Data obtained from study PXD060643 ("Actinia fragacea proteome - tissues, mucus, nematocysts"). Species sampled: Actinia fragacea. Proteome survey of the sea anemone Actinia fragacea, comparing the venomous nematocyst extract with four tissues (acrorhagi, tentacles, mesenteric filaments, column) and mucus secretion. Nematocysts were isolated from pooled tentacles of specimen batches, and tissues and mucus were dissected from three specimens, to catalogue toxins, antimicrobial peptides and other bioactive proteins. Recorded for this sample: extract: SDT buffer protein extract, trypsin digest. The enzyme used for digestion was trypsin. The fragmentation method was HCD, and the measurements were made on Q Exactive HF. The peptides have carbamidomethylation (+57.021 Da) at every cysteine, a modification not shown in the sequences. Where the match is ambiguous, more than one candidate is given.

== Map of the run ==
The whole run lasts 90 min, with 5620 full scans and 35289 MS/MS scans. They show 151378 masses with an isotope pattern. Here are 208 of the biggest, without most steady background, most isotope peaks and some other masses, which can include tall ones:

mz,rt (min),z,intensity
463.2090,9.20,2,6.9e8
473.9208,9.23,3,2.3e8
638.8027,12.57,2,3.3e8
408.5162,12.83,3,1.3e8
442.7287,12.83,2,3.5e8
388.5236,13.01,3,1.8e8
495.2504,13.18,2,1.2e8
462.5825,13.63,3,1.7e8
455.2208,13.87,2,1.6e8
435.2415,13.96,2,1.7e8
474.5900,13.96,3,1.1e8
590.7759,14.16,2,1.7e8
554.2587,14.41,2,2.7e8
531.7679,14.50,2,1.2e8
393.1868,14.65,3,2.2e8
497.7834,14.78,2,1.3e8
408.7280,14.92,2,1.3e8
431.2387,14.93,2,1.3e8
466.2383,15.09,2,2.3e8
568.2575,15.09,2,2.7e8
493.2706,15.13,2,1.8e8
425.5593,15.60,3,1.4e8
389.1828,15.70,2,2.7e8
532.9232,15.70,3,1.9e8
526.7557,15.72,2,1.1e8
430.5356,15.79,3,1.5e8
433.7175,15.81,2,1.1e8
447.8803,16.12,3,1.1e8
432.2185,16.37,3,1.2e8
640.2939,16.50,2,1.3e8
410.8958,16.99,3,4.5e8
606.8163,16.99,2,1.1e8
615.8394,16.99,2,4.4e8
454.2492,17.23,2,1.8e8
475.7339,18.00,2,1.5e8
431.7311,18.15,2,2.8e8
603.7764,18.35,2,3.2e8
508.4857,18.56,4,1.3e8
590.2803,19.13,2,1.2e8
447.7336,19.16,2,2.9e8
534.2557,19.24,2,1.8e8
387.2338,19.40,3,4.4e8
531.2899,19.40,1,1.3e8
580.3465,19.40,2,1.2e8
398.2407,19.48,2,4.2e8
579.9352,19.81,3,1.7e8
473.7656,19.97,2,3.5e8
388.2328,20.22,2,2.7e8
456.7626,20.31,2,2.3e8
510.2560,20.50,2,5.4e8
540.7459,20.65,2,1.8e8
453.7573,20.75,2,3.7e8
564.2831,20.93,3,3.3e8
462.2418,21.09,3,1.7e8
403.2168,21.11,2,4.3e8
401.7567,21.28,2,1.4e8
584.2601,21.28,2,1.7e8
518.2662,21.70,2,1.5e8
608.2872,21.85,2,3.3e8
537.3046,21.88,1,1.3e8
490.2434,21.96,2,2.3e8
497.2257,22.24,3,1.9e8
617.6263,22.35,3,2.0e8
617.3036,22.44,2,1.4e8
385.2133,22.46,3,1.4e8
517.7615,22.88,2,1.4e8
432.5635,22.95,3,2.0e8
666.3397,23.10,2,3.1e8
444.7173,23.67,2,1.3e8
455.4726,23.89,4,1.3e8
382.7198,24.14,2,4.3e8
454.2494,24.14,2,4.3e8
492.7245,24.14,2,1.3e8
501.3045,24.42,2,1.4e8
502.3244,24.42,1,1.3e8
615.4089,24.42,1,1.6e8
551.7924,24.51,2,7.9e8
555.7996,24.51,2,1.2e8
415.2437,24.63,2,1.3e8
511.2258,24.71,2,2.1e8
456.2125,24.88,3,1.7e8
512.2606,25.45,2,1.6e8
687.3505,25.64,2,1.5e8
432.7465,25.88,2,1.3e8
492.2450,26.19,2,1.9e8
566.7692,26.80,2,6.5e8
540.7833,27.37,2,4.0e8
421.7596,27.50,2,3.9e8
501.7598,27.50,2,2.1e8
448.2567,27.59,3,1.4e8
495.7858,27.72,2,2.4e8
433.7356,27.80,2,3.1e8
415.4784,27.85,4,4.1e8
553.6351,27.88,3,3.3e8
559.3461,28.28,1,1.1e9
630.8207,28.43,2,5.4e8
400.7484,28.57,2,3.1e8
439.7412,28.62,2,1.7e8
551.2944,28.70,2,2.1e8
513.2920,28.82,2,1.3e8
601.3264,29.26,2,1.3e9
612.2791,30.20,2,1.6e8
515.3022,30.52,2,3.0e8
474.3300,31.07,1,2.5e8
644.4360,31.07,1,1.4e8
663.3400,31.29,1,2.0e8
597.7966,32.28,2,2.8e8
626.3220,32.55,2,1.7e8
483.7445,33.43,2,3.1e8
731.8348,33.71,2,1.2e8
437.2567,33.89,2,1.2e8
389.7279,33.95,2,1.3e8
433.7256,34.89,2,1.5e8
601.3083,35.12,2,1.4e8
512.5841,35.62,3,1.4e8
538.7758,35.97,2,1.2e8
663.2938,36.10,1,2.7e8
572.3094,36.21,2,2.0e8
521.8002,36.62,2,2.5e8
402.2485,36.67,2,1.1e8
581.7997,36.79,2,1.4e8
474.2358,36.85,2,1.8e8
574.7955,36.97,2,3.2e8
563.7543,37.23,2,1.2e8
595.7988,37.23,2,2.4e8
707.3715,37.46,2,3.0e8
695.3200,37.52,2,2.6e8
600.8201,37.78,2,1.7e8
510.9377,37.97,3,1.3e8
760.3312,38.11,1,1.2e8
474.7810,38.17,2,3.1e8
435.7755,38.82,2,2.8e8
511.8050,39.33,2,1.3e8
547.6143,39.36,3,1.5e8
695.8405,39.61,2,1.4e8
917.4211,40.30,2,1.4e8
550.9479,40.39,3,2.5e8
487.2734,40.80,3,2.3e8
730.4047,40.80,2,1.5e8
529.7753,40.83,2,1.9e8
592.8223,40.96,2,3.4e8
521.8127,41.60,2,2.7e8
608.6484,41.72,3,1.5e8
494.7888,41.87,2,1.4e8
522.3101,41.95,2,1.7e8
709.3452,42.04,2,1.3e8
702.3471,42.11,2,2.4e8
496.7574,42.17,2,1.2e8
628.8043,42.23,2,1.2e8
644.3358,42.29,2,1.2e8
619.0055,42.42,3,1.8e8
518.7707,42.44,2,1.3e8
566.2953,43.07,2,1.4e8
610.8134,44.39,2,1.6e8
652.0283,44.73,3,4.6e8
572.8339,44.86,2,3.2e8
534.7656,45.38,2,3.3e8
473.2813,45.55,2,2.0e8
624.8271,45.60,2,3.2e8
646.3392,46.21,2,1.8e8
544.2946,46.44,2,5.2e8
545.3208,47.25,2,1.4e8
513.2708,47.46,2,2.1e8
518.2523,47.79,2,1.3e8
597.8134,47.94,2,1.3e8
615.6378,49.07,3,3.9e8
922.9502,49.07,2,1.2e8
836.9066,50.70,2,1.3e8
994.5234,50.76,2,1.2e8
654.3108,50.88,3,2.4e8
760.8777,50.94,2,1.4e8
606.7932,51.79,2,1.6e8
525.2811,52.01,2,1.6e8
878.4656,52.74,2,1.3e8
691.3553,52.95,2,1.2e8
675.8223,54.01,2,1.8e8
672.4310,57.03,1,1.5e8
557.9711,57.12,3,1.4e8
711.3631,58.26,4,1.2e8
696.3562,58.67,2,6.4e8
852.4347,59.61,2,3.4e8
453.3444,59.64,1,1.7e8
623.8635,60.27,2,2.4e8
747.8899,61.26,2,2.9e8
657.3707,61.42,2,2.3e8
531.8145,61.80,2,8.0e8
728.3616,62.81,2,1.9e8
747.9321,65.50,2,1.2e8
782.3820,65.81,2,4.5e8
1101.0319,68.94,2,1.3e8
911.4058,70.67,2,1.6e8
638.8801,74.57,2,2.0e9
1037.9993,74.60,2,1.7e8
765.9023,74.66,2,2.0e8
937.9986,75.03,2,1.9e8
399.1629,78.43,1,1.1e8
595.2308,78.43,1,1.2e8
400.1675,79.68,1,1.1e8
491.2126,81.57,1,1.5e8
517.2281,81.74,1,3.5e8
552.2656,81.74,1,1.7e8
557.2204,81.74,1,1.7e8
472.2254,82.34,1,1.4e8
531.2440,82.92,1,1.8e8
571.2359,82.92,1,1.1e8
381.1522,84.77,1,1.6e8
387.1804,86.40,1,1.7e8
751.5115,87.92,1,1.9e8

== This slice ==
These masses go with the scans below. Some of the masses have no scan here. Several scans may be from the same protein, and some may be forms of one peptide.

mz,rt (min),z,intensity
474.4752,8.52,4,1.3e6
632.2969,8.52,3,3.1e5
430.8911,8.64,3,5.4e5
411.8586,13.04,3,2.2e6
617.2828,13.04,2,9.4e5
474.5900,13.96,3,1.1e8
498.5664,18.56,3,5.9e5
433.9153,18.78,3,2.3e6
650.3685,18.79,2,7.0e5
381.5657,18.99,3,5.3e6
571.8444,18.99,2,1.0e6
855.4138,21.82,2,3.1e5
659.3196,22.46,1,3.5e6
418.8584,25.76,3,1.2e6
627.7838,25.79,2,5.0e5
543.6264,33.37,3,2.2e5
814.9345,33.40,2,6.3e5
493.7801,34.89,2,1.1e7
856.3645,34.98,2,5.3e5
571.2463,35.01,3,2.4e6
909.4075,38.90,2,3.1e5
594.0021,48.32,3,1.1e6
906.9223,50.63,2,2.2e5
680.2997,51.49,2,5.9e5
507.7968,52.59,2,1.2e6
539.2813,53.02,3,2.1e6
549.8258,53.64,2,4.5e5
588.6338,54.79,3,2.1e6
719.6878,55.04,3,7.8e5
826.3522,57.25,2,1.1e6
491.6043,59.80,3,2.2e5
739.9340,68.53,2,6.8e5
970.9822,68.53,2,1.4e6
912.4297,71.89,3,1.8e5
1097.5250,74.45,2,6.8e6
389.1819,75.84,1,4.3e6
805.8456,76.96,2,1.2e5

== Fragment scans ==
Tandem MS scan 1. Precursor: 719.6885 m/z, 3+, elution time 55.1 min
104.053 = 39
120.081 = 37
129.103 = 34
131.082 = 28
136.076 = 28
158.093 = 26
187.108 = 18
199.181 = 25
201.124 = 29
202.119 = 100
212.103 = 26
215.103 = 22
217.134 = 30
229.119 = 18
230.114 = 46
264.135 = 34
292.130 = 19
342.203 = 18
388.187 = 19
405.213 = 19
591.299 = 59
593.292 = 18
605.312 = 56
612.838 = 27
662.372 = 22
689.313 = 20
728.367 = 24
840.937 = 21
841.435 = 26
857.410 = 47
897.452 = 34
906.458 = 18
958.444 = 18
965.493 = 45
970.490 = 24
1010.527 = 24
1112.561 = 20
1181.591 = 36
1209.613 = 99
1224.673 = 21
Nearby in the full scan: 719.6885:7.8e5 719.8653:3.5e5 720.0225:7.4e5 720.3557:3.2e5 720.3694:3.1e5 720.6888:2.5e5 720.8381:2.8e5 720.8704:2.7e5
Peak identities:
| m/z | ion |
|---|---|
| 728.367 | y6 |
| 857.410 | y7 |
| 970.490 | y8 |
| 1181.591 | y10 |
| 591.299 | y10 2+ |
| 292.130 | b2 |
| 405.213 | b3 |
| 158.093 | y1-NH3 |
| 388.187 | b3-NH3 |
| 958.444 | b8-H2O |
| 264.135 | a2 |
| 342.203 | int. LLD |
| 136.076 | Imm-Y |
ID: QYLLDLDDPNIETHEVSR (prob. 0.90)
Protein: Myosin-9-like (LOC116295300, A0A6P8I228, Actinia tenebrosa)

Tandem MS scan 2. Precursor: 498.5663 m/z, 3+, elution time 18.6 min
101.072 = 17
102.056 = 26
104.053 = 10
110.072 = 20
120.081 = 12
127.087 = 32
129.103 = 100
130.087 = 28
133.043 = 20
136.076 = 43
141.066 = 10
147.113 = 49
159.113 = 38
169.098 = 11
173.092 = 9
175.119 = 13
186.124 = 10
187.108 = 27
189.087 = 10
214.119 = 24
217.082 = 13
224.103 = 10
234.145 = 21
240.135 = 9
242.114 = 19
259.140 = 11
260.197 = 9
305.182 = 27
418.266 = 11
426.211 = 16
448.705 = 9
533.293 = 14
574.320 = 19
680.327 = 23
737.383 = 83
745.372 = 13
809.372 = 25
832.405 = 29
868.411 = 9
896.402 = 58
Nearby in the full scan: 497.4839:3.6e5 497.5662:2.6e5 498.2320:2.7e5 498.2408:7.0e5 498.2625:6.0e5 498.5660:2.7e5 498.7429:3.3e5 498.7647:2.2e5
Peak identities:
| m/z | ion |
|---|---|
| 147.113 | y1 |
| 129.103 | y1-H2O |
| 130.087 | y1-NH3 |
| 133.043 | a1 |
| 102.056 | Imm-E |
ID: CDEIDGEKGTLEK (prob. 0.60); or anything else (prob. 0.40)
Protein: Myosin-9-like (LOC116295300, A0A6P8I228, Actinia tenebrosa), if the peptide is right

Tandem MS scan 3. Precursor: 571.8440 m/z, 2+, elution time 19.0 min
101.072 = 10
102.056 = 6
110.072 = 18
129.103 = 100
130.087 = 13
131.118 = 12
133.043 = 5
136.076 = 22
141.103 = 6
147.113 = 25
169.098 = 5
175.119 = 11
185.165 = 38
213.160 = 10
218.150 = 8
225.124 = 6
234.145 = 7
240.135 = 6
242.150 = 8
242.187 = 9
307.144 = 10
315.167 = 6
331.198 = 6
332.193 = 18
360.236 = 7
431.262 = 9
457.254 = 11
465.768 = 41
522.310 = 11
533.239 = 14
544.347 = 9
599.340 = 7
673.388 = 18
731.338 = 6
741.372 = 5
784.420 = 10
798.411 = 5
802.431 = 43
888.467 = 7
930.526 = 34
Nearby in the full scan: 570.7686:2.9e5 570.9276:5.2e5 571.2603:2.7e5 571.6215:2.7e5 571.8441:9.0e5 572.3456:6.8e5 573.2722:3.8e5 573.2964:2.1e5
Peak identities:
| m/z | ion |
|---|---|
| 147.113 | y1 |
| 218.150 | y2 |
| 332.193 | y3 |
| 431.262 | y4 |
| 544.347 | y5 |
| 673.388 | y6 |
| 802.431 | y7 |
| 930.526 | y8 |
| 465.768 | y8 2+ |
| 522.310 | y9 2+ |
| 213.160 | b2 |
| 599.340 | b5 |
| 129.103 | y1-H2O |
| 130.087 | y1-NH3 |
| 315.167 | y3-NH3 |
| 784.420 | y7-H2O |
| 457.254 | y8-NH3 2+ |
| 185.165 | a2 |
| 242.187 | int. LK |
| 102.056 | Imm-E |
ID: VLKEELVNAK (prob. 0.99)
Protein: Uncharacterized protein LOC116288607 (LOC116288607, A0A6P8HF99, Actinia tenebrosa)

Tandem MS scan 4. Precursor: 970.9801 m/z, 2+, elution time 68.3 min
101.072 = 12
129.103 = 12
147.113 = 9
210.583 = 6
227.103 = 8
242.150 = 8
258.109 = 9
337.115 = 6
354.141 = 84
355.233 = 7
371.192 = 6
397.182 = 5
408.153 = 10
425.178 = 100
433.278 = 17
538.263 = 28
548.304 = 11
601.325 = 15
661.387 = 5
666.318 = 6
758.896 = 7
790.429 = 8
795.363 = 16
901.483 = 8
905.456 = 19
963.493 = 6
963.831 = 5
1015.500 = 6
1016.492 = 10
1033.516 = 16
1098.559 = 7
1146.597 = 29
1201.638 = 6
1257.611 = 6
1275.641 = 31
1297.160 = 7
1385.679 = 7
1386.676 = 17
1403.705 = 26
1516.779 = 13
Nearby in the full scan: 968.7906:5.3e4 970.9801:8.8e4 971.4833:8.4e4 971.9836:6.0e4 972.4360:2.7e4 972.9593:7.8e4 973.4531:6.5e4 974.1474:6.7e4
Peak identities: none made
ID: unknown

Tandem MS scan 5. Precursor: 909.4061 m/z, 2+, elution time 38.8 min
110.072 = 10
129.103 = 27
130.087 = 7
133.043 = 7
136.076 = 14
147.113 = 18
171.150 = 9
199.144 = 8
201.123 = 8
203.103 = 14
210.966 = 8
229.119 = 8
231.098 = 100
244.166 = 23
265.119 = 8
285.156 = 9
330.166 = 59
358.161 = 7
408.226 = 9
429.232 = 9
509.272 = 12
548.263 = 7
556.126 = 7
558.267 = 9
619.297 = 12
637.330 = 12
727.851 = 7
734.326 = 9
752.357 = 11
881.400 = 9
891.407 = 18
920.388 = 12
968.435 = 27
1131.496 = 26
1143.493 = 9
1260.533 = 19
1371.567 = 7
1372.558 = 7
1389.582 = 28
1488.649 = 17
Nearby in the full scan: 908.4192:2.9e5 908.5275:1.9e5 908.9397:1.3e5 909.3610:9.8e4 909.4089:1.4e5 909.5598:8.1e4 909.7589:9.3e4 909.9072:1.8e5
Peak identities:
| m/z | ion |
|---|---|
| 147.113 | y1 |
| 408.226 | y3 |
| 509.272 | y4 |
| 637.330 | y5 |
| 752.357 | y6 |
| 881.400 | y7 |
| 968.435 | y8 |
| 1131.496 | y9 |
| 1260.533 | y10 |
| 1389.582 | y11 |
| 1488.649 | y12 |
| 231.098 | b2 |
| 330.166 | b3 |
| 429.232 | b4 |
| 129.103 | y1-H2O |
| 130.087 | y1-NH3 |
| 1371.567 | y11-H2O |
| 1372.558 | y11-NH3 |
| 203.103 | a2 |
| 171.150 | int. VV-CO |
| 199.144 | int. VV |
| 201.123 | int. EV-CO |
| 229.119 | int. EV |
| 358.161 | int. VEE |
| 136.076 | Imm-Y |
ID: TEVVEEYSEDQTNFK (prob. 0.99)
Protein: Myosin-9-like (LOC116295300, A0A6P8I228, Actinia tenebrosa)

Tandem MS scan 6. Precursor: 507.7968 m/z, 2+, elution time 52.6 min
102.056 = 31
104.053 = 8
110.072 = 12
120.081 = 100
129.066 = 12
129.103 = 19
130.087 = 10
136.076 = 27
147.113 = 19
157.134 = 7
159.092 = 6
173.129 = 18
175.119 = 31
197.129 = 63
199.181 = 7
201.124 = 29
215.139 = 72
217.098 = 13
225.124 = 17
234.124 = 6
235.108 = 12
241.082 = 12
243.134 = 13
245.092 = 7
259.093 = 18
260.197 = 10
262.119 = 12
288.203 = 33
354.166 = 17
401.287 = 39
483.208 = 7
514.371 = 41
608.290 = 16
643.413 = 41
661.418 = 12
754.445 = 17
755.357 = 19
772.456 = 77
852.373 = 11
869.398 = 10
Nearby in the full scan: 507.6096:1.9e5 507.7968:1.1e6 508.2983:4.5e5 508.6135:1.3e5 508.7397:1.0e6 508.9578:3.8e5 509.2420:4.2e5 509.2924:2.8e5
Peak identities:
| m/z | ion |
|---|---|
| 175.119 | y1 |
| 288.203 | y2 |
| 401.287 | y3 |
| 514.371 | y4 |
| 643.413 | y5 |
| 772.456 | y6 |
| 243.134 | b2 |
| 754.445 | y6-H2O |
| 225.124 | b2-H2O |
| 354.166 | b3-H2O |
| 483.208 | b4-H2O |
| 102.056 | a1 |
| 215.139 | a2 |
| 241.082 | int. EE-H2O |
| 259.093 | int. EE |
ID: EIEELLLR (prob. 0.99)
Protein: Myosin-9-like (LOC116295300, A0A6P8I228, Actinia tenebrosa)

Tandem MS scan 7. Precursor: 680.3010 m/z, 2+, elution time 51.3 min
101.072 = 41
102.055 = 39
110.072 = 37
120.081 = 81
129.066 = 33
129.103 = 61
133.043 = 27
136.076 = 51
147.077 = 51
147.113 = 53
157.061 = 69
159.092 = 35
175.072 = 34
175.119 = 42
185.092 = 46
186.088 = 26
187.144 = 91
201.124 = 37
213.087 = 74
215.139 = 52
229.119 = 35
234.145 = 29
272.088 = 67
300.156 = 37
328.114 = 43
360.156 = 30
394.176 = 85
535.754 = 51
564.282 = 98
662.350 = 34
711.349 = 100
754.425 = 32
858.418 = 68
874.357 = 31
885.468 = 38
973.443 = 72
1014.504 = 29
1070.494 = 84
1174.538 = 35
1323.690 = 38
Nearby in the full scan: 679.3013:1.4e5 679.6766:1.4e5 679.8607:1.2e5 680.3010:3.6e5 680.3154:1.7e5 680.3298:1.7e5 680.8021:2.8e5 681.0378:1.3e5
Peak identities:
| m/z | ion |
|---|---|
| 147.113 | y1 |
| 234.145 | y2 |
| 394.176 | y3 |
| 564.282 | y5 |
| 711.349 | y6 |
| 858.418 | y7 |
| 973.443 | y8 |
| 1070.494 | y9 |
| 535.754 | y9 2+ |
| 175.072 | b2 |
| 129.103 | y1-H2O |
| 157.061 | b2-H2O |
| 272.088 | b3-H2O |
| 147.077 | a2 |
| 185.092 | int. DP-CO |
| 213.087 | int. DP |
| 328.114 | int. DPD |
| 360.156 | int. PDF |
| 120.081 | Imm-F |
| 133.043 | Imm-C(cam) |
ID: SSDPDFFGICSK (prob. 0.99)
Protein: Zyxin (LOC116286839, A0A6P8H1K7, Actinia tenebrosa)

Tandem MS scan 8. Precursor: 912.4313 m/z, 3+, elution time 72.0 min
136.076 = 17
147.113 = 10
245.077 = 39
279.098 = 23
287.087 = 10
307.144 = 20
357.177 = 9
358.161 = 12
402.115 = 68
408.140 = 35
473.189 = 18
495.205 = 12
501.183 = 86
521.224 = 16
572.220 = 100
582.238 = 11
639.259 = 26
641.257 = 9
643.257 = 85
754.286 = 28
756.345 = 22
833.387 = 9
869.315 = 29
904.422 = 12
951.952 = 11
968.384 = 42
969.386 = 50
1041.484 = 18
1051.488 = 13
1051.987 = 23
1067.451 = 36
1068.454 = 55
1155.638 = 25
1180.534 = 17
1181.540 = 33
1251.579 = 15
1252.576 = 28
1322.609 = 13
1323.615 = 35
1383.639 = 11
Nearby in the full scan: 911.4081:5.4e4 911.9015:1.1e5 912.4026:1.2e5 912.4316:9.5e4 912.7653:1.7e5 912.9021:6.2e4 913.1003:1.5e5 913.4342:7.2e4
Peak identities:
| m/z | ion |
|---|---|
| 147.113 | y1 |
| 833.387 | y7 |
| 904.422 | y8 |
| 1041.484 | y9 |
| 1383.639 | y12 |
| 1051.488 | y19 2+ |
| 279.098 | b2 |
| 408.140 | b3 |
| 521.224 | b4 |
| 951.952 | b17 2+ |
| 1251.579 | y11-NH3 |
| 136.076 | Imm-Y |
| 1051.987 | y19 2+ isotope |
ID: YDELLAENSGFLDQVHALEDEEAK (prob. 0.90)
Protein: Myosin-9-like (LOC116295300, A0A6P8I228, Actinia tenebrosa)

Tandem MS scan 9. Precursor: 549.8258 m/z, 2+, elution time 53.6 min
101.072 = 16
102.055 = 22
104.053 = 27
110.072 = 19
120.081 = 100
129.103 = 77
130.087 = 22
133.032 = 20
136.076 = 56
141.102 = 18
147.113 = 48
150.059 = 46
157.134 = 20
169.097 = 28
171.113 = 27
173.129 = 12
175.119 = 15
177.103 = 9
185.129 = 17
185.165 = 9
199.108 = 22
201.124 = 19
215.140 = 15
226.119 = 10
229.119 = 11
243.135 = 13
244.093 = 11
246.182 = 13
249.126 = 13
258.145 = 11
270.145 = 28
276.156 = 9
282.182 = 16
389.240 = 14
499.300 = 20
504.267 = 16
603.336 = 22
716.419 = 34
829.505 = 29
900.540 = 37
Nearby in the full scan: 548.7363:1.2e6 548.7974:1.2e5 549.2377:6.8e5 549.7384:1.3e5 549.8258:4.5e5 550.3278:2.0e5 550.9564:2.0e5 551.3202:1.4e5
Peak identities:
| m/z | ion |
|---|---|
| 147.113 | y1 |
| 276.156 | y2 |
| 389.240 | y3 |
| 504.267 | y4 |
| 603.336 | y5 |
| 716.419 | y6 |
| 829.505 | y7 |
| 900.540 | y8 |
| 499.300 | y9 2+ |
| 199.108 | b2 |
| 270.145 | b3 |
| 129.103 | y1-H2O |
| 130.087 | y1-NH3 |
| 258.145 | y2-H2O |
| 171.113 | a2 |
| 282.182 | int. PAL |
| 102.055 | Imm-E |
ID: TPALLVDLEK (prob. 0.99)
Protein: D-serine dehydratase (LOC116298221, A0A6P8IC31, Actinia tenebrosa)

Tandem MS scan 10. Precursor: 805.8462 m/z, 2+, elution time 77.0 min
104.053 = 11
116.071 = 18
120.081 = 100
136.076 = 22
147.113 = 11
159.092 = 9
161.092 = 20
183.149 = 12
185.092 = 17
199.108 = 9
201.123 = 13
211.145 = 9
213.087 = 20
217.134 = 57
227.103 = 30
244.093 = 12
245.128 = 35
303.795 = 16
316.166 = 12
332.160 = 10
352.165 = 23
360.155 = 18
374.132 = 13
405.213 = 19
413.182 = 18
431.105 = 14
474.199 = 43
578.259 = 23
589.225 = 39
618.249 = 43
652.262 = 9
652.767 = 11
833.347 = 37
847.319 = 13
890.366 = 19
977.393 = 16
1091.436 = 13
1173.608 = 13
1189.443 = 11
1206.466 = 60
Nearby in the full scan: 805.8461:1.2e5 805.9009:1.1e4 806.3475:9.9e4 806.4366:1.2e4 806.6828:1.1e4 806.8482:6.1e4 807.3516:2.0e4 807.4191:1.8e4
Peak identities:
| m/z | ion |
|---|---|
| 161.092 | y2 |
| 405.213 | y4 |
| 213.087 | b2 |
| 360.155 | b3 |
| 474.199 | b5 |
| 589.225 | b6 |
| 833.347 | b8 |
| 890.366 | b9 |
| 977.393 | b10 |
| 1091.436 | b11 |
| 1206.466 | b12 |
| 1189.443 | b12-NH3 |
| 185.092 | a2 |
| 332.160 | a3 |
| 217.134 | int. PF-CO |
| 245.128 | int. PF |
| 316.166 | int. PFA |
| 374.132 | int. GSND |
| 618.249 | int. PFGSND |
| 120.081 | Imm-F |
ID: DPFGGDPFGSNDPFAA (prob. 0.99)
Protein: Epidermal growth factor receptor substrate 15-like 1 isoform X1 (LOC116308367, A0A6P8J4M2, Actinia tenebrosa)

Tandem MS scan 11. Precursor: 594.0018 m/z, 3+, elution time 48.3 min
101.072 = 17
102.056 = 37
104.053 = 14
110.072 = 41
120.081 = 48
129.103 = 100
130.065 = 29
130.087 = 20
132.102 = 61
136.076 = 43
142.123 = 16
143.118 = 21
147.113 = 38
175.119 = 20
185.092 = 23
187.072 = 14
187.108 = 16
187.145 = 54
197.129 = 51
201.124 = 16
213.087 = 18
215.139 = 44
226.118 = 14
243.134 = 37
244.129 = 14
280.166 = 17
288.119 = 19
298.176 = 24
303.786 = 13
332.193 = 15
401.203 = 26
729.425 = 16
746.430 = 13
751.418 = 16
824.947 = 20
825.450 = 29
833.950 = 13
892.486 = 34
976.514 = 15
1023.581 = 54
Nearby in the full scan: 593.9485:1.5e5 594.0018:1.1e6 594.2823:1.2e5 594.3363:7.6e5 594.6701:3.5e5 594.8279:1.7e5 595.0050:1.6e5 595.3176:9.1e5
Peak identities:
| m/z | ion |
|---|---|
| 132.102 | y1 |
| 1023.581 | y9 |
| 833.950 | y15 2+ |
| 215.139 | b2 |
| 401.203 | b4 |
| 824.947 | b15 2+ |
| 243.134 | y2-H2O |
| 825.450 | y15-NH3 2+ |
| 197.129 | b2-H2O |
| 751.418 | b14-H2O 2+ |
| 187.145 | a2 |
| 288.119 | int. TAD |
| 102.056 | Imm-E |
ID: LTADLDKPPRPLTTEL (prob. 0.90)
Protein: Zyxin (LOC116286839, A0A6P8H1K7, Actinia tenebrosa)

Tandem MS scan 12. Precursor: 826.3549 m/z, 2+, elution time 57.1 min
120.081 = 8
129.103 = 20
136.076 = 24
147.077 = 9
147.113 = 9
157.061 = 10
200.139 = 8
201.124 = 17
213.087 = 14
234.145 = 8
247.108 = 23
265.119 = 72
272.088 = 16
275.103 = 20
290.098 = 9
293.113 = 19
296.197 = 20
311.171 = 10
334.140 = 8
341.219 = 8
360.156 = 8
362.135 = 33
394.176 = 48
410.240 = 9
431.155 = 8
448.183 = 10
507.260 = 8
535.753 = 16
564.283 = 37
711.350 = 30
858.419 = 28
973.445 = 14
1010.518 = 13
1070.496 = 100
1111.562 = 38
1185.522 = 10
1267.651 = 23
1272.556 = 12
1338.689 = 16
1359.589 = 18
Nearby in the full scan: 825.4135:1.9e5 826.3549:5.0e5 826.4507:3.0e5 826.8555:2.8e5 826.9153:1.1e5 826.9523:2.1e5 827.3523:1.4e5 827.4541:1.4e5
Against scan 7, this peptide measures about 292.11 Da heavier. The peaks in common include that scan's y2, y3, y5, y6, y7, y8, y9 and y9 2+.
Peak identities:
| m/z | ion |
|---|---|
| 147.113 | y1 |
| 234.145 | y2 |
| 394.176 | y3 |
| 507.260 | y4 |
| 564.283 | y5 |
| 711.350 | y6 |
| 858.419 | y7 |
| 973.445 | y8 |
| 1070.496 | y9 |
| 535.753 | y9 2+ |
| 1185.522 | y10 |
| 1272.556 | y11 |
| 1359.589 | y12 |
| 293.113 | b2 |
| 129.103 | y1-H2O |
| 275.103 | b2-H2O |
| 362.135 | b3-H2O |
| 265.119 | a2 |
| 213.087 | int. DP |
| 272.088 | int. SSD-H2O |
| 290.098 | int. SSD |
| 360.156 | int. PDF |
| 120.081 | Imm-F |
| 136.076 | Imm-Y |
ID: EYSSDPDFFGICSK (prob. 0.99)
Protein: Zyxin (LOC116286839, A0A6P8H1K7, Actinia tenebrosa)

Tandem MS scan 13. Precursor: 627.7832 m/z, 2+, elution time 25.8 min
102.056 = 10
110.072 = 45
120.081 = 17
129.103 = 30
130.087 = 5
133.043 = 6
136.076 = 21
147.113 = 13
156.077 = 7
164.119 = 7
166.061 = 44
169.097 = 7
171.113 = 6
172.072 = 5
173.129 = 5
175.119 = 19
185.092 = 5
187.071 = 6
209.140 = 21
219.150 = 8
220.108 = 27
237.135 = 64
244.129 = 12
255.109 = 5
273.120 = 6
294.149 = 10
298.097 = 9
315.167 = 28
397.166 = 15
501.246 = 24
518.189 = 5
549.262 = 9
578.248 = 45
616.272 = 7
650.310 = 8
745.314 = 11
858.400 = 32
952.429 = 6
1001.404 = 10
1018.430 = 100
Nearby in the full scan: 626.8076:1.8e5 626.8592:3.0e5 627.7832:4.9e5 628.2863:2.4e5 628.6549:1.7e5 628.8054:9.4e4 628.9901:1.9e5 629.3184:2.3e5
Peak identities:
| m/z | ion |
|---|---|
| 175.119 | y1 |
| 501.246 | y3 |
| 616.272 | y4 |
| 745.314 | y5 |
| 858.400 | y6 |
| 1018.430 | y7 |
| 578.248 | y8 2+ |
| 237.135 | b2 |
| 397.166 | b3 |
| 1001.404 | y7-NH3 |
| 209.140 | a2 |
| 298.097 | int. HC |
| 518.189 | int. CLED |
| 102.056 | Imm-E |
| 110.072 | Imm-H |
| 133.043 | Imm-C(cam) |
| 136.076 | Imm-Y |
ID: VHCLEDYYR (prob. 0.99)
Protein: Zyxin (LOC116286839, A0A6P8H1K7, Actinia tenebrosa)

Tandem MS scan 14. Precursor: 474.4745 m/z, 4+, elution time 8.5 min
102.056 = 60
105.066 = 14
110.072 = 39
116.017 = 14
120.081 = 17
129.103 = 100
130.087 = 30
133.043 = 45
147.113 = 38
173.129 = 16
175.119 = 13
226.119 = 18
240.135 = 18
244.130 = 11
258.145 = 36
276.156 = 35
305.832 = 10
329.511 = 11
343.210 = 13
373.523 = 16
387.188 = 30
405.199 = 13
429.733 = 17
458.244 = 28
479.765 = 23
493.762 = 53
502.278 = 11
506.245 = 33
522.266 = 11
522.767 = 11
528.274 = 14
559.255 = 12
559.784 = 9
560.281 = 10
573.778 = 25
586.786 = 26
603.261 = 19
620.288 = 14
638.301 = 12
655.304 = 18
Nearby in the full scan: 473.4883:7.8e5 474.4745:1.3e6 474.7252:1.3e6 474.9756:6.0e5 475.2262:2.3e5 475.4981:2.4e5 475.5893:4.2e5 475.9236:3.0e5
Peak identities:
| m/z | ion |
|---|---|
| 147.113 | y1 |
| 276.156 | y2 |
| 405.199 | y3 |
| 506.245 | y4 |
| 620.288 | y5 |
| 244.130 | b2 |
| 429.733 | b7 2+ |
| 458.244 | b8 2+ |
| 305.832 | b8 3+ |
| 493.762 | b9 2+ |
| 329.511 | b9 3+ |
| 573.778 | b10 2+ |
| 638.301 | b11 2+ |
| 129.103 | y1-H2O |
| 130.087 | y1-NH3 |
| 258.145 | y2-H2O |
| 387.188 | y3-H2O |
| 603.261 | y5-NH3 |
| 226.119 | b2-H2O |
| 102.056 | Imm-E |
| 110.072 | Imm-H |
| 133.043 | Imm-C(cam) |
ID: DKLNHLHGACENTEEK (prob. 0.99)
Protein: Myosin-9-like (LOC116295300, A0A6P8I228, Actinia tenebrosa)

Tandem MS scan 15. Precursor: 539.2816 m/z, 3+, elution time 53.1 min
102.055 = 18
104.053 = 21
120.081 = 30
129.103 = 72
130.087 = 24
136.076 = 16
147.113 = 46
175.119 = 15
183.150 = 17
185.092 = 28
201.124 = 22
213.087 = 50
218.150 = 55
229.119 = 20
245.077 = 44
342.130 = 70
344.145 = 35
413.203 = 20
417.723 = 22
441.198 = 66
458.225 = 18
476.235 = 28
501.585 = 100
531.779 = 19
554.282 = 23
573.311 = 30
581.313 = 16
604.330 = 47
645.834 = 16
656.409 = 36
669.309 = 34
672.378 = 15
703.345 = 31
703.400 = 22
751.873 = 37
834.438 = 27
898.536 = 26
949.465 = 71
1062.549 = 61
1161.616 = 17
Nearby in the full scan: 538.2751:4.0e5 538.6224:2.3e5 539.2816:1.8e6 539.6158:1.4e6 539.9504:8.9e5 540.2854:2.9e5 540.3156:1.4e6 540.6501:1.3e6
Peak identities:
| m/z | ion |
|---|---|
| 147.113 | y1 |
| 218.150 | y2 |
| 476.235 | y4 |
| 604.330 | y5 |
| 703.400 | y6 |
| 834.438 | y7 |
| 417.723 | y7 2+ |
| 949.465 | y8 |
| 1062.549 | y9 |
| 531.779 | y9 2+ |
| 1161.616 | y10 |
| 581.313 | y10 2+ |
| 645.834 | y11 2+ |
| 703.345 | y12 2+ |
| 751.873 | y13 2+ |
| 501.585 | y13 3+ |
| 554.282 | b5 |
| 129.103 | y1-H2O |
| 130.087 | y1-NH3 |
| 201.124 | y2-NH3 |
| 458.225 | y4-H2O |
| 183.150 | a2 |
| 185.092 | int. PD-CO |
| 213.087 | int. PD |
| 229.119 | int. EV |
| 245.077 | int. DE |
| 342.130 | int. PDE |
| 344.145 | int. DEV |
| 441.198 | int. PDEV |
| 669.309 | int. PDEVID |
| 102.055 | Imm-E |
| 104.053 | Imm-M |
ID: IPDEVIDMVKEEAK (prob. 0.99)
Protein: U6 snRNA-associated Sm-like protein LSm4 (LOC116291920, A0A6P8HQR7, Actinia tenebrosa)

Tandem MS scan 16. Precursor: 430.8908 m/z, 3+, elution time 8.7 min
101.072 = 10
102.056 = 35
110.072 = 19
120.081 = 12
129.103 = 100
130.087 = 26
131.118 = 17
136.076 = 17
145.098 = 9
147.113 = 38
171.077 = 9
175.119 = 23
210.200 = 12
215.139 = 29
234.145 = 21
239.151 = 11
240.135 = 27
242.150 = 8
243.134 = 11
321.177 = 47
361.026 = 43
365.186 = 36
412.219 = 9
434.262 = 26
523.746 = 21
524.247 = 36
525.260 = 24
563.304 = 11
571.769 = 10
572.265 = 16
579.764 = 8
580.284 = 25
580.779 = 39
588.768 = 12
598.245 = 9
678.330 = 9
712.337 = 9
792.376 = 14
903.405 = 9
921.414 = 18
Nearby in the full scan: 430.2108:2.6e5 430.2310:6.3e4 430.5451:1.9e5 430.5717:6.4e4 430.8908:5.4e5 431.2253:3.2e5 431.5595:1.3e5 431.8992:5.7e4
Peak identities:
| m/z | ion |
|---|---|
| 147.113 | y1 |
| 234.145 | y2 |
| 321.177 | y3 |
| 434.262 | y4 |
| 563.304 | y5 |
| 678.330 | y6 |
| 792.376 | y7 |
| 921.414 | y8 |
| 525.260 | y9 2+ |
| 242.150 | b2 |
| 129.103 | y1-H2O |
| 130.087 | y1-NH3 |
| 903.405 | y8-H2O |
| 580.284 | y10-H2O 2+ |
| 580.779 | y10-NH3 2+ |
| 101.072 | Imm-Q |
| 102.056 | Imm-E |
ID: LQKENDELSSK (prob. 0.99)
Protein: Myosin-9-like (LOC116295300, A0A6P8I228, Actinia tenebrosa)

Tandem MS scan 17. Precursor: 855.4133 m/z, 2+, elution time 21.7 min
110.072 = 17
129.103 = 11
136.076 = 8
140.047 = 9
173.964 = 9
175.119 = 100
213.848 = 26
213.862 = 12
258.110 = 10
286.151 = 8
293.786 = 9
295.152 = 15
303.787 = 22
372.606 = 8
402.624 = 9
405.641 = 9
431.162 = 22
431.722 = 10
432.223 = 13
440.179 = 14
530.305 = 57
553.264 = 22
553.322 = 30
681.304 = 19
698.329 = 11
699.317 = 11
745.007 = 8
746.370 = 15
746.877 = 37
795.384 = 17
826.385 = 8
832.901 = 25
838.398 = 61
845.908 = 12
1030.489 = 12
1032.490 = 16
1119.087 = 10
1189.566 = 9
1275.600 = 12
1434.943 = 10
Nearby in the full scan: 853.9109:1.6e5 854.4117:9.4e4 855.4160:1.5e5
Peak identities: none made
ID: none found

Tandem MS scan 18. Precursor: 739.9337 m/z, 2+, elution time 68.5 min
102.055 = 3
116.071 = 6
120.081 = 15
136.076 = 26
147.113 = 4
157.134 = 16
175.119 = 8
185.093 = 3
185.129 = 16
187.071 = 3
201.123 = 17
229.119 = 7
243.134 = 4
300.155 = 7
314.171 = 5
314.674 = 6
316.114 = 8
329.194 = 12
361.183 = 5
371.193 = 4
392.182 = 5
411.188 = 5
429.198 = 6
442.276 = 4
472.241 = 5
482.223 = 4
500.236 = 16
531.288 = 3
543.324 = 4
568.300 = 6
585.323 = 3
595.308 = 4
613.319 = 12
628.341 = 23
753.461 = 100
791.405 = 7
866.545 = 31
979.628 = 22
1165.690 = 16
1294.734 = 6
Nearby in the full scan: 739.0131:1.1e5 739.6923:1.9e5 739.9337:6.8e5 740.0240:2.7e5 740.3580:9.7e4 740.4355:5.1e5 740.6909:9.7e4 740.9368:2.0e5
Peak identities:
| m/z | ion |
|---|---|
| 175.119 | y1 |
| 329.194 | y3 |
| 442.276 | y4 |
| 543.324 | y5 |
| 753.461 | y7 |
| 866.545 | y8 |
| 979.628 | y9 |
| 1165.690 | y11 |
| 1294.734 | y12 |
| 185.129 | b2 |
| 314.171 | b3 |
| 371.193 | b4 |
| 500.236 | b5 |
| 613.319 | b6 |
| 482.223 | b5-H2O |
| 595.308 | b6-H2O |
| 157.134 | a2 |
| 472.241 | a5 |
| 585.323 | a6 |
| 187.071 | int. EG |
| 243.134 | int. LE |
| 300.155 | int. LEG |
| 316.114 | int. EGE |
| 429.198 | int. LEGE |
| 102.055 | Imm-E |
ID: ALEGEIIPLTLPGR (prob. 0.99)
Protein: Epidermal growth factor receptor substrate 15-like 1 isoform X1 (LOC116308367, A0A6P8J4M2, Actinia tenebrosa)

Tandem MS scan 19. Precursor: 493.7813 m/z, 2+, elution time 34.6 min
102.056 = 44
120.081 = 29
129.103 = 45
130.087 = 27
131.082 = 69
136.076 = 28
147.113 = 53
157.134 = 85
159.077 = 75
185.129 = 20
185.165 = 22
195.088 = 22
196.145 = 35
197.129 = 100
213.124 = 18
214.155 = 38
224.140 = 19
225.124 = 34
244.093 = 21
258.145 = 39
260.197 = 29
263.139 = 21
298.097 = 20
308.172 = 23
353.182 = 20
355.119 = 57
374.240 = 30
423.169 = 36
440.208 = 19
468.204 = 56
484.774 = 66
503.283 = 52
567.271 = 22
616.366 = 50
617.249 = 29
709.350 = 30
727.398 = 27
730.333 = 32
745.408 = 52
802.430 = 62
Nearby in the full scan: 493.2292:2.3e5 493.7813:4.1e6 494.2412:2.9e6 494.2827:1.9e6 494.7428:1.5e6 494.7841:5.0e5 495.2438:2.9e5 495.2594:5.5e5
Peak identities:
| m/z | ion |
|---|---|
| 147.113 | y1 |
| 260.197 | y2 |
| 616.366 | y5 |
| 745.408 | y6 |
| 802.430 | y7 |
| 185.129 | b2 |
| 129.103 | y1-H2O |
| 130.087 | y1-NH3 |
| 727.398 | y6-H2O |
| 224.140 | b3-H2O |
| 353.182 | b4-H2O |
| 709.350 | b7-H2O |
| 157.134 | a2 |
| 214.155 | a3 |
| 484.774 | prec-H2O 2+ |
| 102.056 | Imm-E |
ID: ALGEENLLK (prob. 0.99)
Protein: Myosin-9-like (LOC116295300, A0A6P8I228, Actinia tenebrosa)

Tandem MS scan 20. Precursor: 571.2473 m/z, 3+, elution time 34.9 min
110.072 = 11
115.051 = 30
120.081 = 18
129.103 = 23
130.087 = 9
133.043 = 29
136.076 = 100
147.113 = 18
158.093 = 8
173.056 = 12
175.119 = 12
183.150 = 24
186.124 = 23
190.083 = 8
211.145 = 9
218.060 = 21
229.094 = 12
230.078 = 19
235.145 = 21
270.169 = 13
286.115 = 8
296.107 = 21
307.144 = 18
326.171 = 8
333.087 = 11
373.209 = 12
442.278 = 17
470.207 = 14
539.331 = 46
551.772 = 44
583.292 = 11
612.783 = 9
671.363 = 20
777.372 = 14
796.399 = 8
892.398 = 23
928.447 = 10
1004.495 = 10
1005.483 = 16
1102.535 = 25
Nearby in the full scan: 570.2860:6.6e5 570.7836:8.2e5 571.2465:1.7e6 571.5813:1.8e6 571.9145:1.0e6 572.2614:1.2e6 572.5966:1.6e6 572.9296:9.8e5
Peak identities:
| m/z | ion |
|---|---|
| 147.113 | y1 |
| 307.144 | y2 |
| 470.207 | y3 |
| 583.292 | y4 |
| 777.372 | y6 |
| 892.398 | y7 |
| 1005.483 | y8 |
| 1102.535 | y9 |
| 551.772 | y9 2+ |
| 115.051 | b2 |
| 230.078 | b3 |
| 129.103 | y1-H2O |
| 130.087 | y1-NH3 |
| 173.056 | int. GD |
| 183.150 | int. PL-CO |
| 211.145 | int. PL |
| 218.060 | int. GC |
| 326.171 | int. PLD |
| 333.087 | int. DGC |
| 110.072 | Imm-H |
| 133.043 | Imm-C(cam) |
| 136.076 | Imm-Y |
ID: GGDGCYPLDGHLYCK (prob. 0.99)
Protein: Zyxin (LOC116286839, A0A6P8H1K7, Actinia tenebrosa)

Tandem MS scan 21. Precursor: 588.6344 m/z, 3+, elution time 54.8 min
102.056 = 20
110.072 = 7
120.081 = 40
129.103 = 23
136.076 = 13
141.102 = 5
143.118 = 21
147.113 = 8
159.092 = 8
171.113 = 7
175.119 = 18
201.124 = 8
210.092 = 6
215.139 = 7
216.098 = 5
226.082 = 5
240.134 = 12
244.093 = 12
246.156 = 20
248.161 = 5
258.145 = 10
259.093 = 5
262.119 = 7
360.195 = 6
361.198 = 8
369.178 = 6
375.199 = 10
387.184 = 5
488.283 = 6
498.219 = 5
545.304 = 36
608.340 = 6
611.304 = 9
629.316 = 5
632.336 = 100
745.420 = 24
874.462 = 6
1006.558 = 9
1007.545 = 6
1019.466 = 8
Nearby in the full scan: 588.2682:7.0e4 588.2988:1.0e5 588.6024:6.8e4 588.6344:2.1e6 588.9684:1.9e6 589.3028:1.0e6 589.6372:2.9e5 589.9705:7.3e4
Peak identities:
| m/z | ion |
|---|---|
| 175.119 | y1 |
| 246.156 | y2 |
| 375.199 | y3 |
| 488.283 | y4 |
| 545.304 | y5 |
| 632.336 | y6 |
| 745.420 | y7 |
| 874.462 | y8 |
| 258.145 | b2 |
| 387.184 | b3 |
| 629.316 | b5 |
| 1019.466 | b8 |
| 240.134 | b2-H2O |
| 369.178 | b3-H2O |
| 498.219 | b4-H2O |
| 611.304 | b5-H2O |
| 102.056 | a1 |
| 143.118 | int. GL-CO |
| 171.113 | int. GL |
| 201.124 | int. LS |
| 216.098 | int. NE-CO |
| 226.082 | int. NE-H2O |
| 244.093 | int. NE |
| 259.093 | int. EE |
| 262.119 | int. FN |
| 120.081 | Imm-F |
ID: EKEEIFNELSGLEAR (prob. 0.99)
Protein: Myosin-9-like (LOC116295300, A0A6P8I228, Actinia tenebrosa)

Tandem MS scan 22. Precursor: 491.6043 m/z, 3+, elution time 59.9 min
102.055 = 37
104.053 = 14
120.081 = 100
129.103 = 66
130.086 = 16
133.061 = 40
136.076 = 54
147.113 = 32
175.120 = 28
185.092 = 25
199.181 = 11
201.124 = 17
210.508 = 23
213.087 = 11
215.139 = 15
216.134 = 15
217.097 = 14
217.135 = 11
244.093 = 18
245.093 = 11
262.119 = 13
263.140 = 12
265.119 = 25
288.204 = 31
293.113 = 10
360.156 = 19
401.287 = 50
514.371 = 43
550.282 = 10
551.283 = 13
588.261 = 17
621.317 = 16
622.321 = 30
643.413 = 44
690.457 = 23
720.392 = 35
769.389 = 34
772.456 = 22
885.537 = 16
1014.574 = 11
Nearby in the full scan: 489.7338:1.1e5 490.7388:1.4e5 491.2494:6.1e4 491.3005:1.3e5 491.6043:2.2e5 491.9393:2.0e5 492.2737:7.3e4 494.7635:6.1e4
Against scan 6, this peptide measures about 458.21 Da heavier. Shared peaks include that scan's y1, y2, y3, y4, y5 and y6.
Peak identities:
| m/z | ion |
|---|---|
| 175.120 | y1 |
| 288.204 | y2 |
| 401.287 | y3 |
| 514.371 | y4 |
| 643.413 | y5 |
| 772.456 | y6 |
| 885.537 | y7 |
| 1014.574 | y8 |
| 244.093 | b2 |
| 588.261 | b5 |
| 102.055 | Imm-E |
ID: DQSKEIEELLLR (prob. 0.99)
Protein: Myosin-9-like (LOC116295300, A0A6P8I228, Actinia tenebrosa)

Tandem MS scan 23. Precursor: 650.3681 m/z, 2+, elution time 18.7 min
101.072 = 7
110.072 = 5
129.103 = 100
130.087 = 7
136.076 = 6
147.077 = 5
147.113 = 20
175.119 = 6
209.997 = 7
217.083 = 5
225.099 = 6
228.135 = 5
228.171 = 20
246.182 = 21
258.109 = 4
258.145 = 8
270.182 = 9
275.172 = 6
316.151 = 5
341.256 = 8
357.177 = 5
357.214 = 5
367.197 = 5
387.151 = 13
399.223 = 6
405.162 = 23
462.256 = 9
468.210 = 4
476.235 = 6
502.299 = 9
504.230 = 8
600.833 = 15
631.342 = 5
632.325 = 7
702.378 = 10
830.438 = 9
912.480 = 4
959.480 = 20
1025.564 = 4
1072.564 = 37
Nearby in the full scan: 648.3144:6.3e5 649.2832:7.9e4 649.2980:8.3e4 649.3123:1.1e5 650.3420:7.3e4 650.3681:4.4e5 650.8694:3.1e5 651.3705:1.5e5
Peak identities:
| m/z | ion |
|---|---|
| 147.113 | y1 |
| 275.172 | y2 |
| 502.299 | y4 |
| 631.342 | y5 |
| 702.378 | y6 |
| 830.438 | y7 |
| 959.480 | y8 |
| 1072.564 | y9 |
| 600.833 | y10 2+ |
| 228.171 | b2 |
| 341.256 | b3 |
| 912.480 | b8 |
| 1025.564 | b9 |
| 129.103 | y1-H2O |
| 130.087 | y1-NH3 |
| 258.145 | y2-NH3 |
| 357.177 | int. ENL |
| 101.072 | Imm-Q |
ID: VKLEQAENLQK (prob. 0.99)
Protein: Myosin-9-like (LOC116295300, A0A6P8I228, Actinia tenebrosa)

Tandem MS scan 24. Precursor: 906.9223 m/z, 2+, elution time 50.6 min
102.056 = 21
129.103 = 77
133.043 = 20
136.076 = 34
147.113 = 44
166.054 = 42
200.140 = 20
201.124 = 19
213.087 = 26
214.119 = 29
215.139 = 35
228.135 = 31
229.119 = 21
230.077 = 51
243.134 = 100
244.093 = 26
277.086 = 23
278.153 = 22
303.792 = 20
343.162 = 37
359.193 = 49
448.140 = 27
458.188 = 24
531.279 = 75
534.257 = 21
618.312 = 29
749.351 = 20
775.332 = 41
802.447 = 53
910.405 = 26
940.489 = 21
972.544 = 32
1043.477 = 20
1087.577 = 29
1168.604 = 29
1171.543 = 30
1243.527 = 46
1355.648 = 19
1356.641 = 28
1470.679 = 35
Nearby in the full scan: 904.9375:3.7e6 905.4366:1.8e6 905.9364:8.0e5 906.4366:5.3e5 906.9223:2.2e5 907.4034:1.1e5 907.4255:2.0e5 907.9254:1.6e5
Peak identities:
| m/z | ion |
|---|---|
| 147.113 | y1 |
| 278.153 | y2 |
| 1043.477 | y9 |
| 1171.543 | y10 |
| 1470.679 | y13 |
| 230.077 | b2 |
| 343.162 | b3 |
| 458.188 | b4 |
| 129.103 | y1-H2O |
ID: NDLDALQDDHDGLLMK (prob. 0.90)
Protein: Myosin-9-like (LOC116295300, A0A6P8I228, Actinia tenebrosa)

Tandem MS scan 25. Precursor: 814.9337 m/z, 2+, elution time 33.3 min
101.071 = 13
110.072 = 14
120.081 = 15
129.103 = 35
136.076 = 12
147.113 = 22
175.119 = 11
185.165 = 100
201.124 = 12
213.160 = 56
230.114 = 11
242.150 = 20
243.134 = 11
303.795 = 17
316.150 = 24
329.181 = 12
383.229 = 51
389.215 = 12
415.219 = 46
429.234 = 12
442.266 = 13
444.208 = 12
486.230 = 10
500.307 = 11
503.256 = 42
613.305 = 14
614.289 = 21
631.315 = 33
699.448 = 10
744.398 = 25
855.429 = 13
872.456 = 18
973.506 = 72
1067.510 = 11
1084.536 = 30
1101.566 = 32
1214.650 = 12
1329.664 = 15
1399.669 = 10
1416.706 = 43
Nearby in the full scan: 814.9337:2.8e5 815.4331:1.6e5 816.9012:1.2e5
Peak identities:
| m/z | ion |
|---|---|
| 147.113 | y1 |
| 389.215 | y3 |
| 503.256 | y4 |
| 631.315 | y5 |
| 744.398 | y6 |
| 872.456 | y7 |
| 973.506 | y8 |
| 1101.566 | y9 |
| 1214.650 | y10 |
| 1329.664 | y11 |
| 1416.706 | y12 |
| 213.160 | b2 |
| 415.219 | b4 |
| 129.103 | y1-H2O |
| 486.230 | y4-NH3 |
| 614.289 | y5-NH3 |
| 855.429 | y7-NH3 |
| 1084.536 | y9-NH3 |
| 1399.669 | y12-NH3 |
| 185.165 | a2 |
| 201.124 | int. IS |
| 230.114 | int. QT |
| 242.150 | int. LQ |
| 316.150 | int. ISD |
| 429.234 | int. ISDL |
| 444.208 | int. SDLQ |
| 101.071 | Imm-Q |
ID: VISDLQTQIQNNQK (prob. 0.99)
Protein: Epidermal growth factor receptor substrate 15-like 1 isoform X1 (LOC116308367, A0A6P8J4M2, Actinia tenebrosa)

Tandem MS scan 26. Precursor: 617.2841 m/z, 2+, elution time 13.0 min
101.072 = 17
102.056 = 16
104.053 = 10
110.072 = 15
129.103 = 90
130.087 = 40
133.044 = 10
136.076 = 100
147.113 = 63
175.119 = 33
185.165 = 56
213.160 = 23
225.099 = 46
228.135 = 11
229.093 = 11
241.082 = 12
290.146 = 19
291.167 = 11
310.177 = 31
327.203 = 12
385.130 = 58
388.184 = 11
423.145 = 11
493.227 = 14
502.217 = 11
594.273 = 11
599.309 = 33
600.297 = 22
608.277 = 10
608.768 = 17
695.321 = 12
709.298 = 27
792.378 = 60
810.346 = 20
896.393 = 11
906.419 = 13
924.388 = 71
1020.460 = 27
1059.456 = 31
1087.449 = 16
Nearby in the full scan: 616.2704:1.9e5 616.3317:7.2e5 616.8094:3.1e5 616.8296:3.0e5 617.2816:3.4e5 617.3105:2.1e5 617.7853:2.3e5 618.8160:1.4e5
Peak identities:
| m/z | ion |
|---|---|
| 147.113 | y1 |
| 310.177 | y2 |
| 709.298 | b5 |
| 810.346 | b6 |
| 924.388 | b7 |
| 1087.449 | b8 |
| 129.103 | y1-H2O |
| 130.087 | y1-NH3 |
| 896.393 | a7 |
| 1059.456 | a8 |
| 608.277 | prec-H2O 2+ |
| 608.768 | prec-NH3 2+ |
| 102.056 | Imm-E |
| 104.053 | Imm-M |
| 136.076 | Imm-Y |
ID: MREYETNYK (prob. 0.99)
Protein: Myosin-9-like (LOC116295300, A0A6P8I228, Actinia tenebrosa)

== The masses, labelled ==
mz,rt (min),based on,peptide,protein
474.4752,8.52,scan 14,DKLNHLHGACENTEEK,Myosin-9-like (A0A6P8I228)
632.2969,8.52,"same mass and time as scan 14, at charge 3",DKLNHLHGACENTEEK,Myosin-9-like (A0A6P8I228)
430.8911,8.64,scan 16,LQKENDELSSK,Myosin-9-like (A0A6P8I228)
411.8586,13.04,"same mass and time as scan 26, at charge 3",MREYETNYK,Myosin-9-like (A0A6P8I228)
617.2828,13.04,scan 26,MREYETNYK,Myosin-9-like (A0A6P8I228)
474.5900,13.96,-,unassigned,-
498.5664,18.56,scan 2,CDEIDGEKGTLEK (uncertain),"Myosin-9-like (A0A6P8I228), if the peptide is right"
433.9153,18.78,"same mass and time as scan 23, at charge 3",VKLEQAENLQK,Myosin-9-like (A0A6P8I228)
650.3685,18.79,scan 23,VKLEQAENLQK,Myosin-9-like (A0A6P8I228)
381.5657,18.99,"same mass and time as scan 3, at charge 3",VLKEELVNAK,Uncharacterized protein LOC116288607 (A0A6P8HF99)
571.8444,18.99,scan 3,VLKEELVNAK,Uncharacterized protein LOC116288607 (A0A6P8HF99)
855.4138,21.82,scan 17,unassigned,-
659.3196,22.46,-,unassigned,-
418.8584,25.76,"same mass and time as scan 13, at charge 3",VHCLEDYYR,Zyxin (A0A6P8H1K7)
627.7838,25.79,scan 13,VHCLEDYYR,Zyxin (A0A6P8H1K7)
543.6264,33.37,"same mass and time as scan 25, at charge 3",VISDLQTQIQNNQK,Epidermal growth factor receptor substrate 15-like 1 isoform X1 (A0A6P8J4M2)
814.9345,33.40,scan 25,VISDLQTQIQNNQK,Epidermal growth factor receptor substrate 15-like 1 isoform X1 (A0A6P8J4M2)
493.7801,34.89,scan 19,ALGEENLLK,Myosin-9-like (A0A6P8I228)
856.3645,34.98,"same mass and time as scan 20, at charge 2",GGDGCYPLDGHLYCK,Zyxin (A0A6P8H1K7)
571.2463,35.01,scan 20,GGDGCYPLDGHLYCK,Zyxin (A0A6P8H1K7)
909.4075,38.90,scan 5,TEVVEEYSEDQTNFK,Myosin-9-like (A0A6P8I228)
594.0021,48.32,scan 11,LTADLDKPPRPLTTEL,Zyxin (A0A6P8H1K7)
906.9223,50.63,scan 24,NDLDALQDDHDGLLMK,Myosin-9-like (A0A6P8I228)
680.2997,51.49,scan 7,SSDPDFFGICSK,Zyxin (A0A6P8H1K7)
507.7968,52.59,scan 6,EIEELLLR,Myosin-9-like (A0A6P8I228)
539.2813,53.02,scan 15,IPDEVIDMVKEEAK,U6 snRNA-associated Sm-like protein LSm4 (A0A6P8HQR7)
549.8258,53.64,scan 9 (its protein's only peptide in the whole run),TPALLVDLEK,D-serine dehydratase (A0A6P8IC31) (rests on one peptide)
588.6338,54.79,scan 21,EKEEIFNELSGLEAR,Myosin-9-like (A0A6P8I228)
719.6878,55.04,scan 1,QYLLDLDDPNIETHEVSR,Myosin-9-like (A0A6P8I228)
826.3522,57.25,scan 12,EYSSDPDFFGICSK,Zyxin (A0A6P8H1K7)
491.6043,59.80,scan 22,DQSKEIEELLLR,Myosin-9-like (A0A6P8I228)
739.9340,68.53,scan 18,ALEGEIIPLTLPGR,Epidermal growth factor receptor substrate 15-like 1 isoform X1 (A0A6P8J4M2)
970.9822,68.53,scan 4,unassigned,-
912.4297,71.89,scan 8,YDELLAENSGFLDQVHALEDEEAK,Myosin-9-like (A0A6P8I228)
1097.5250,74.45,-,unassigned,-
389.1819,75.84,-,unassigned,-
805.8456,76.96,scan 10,DPFGGDPFGSNDPFAA,Epidermal growth factor receptor substrate 15-like 1 isoform X1 (A0A6P8J4M2)

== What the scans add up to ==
- Scans 1, 5, 6, 8, 14, 16, 19, 21, 22, 23, 24 and 26: 12 peptides of Myosin-9-like (LOC116295300, A0A6P8I228, Actinia tenebrosa). These scans cover residues 12-29, 41-55, 77-92, 126-136, 259-267, 289-303, 357-372, 380-403, 453-461, 491-501 and 1072-1083 of its 1544 residues. Scan 2 may belong here too.
- Scans 7, 11, 12, 13 and 20: 5 peptides of Zyxin (LOC116286839, A0A6P8H1K7, Actinia tenebrosa). These scans cover residues 90-103, 207-215, 266-280 and 290-305 of its 305 residues.
- Scans 10, 18 and 25: 3 peptides of Epidermal growth factor receptor substrate 15-like 1 isoform X1 (LOC116308367, A0A6P8J4M2, Actinia tenebrosa). These scans cover residues 195-208, 468-481 and 780-795 of its 796 residues.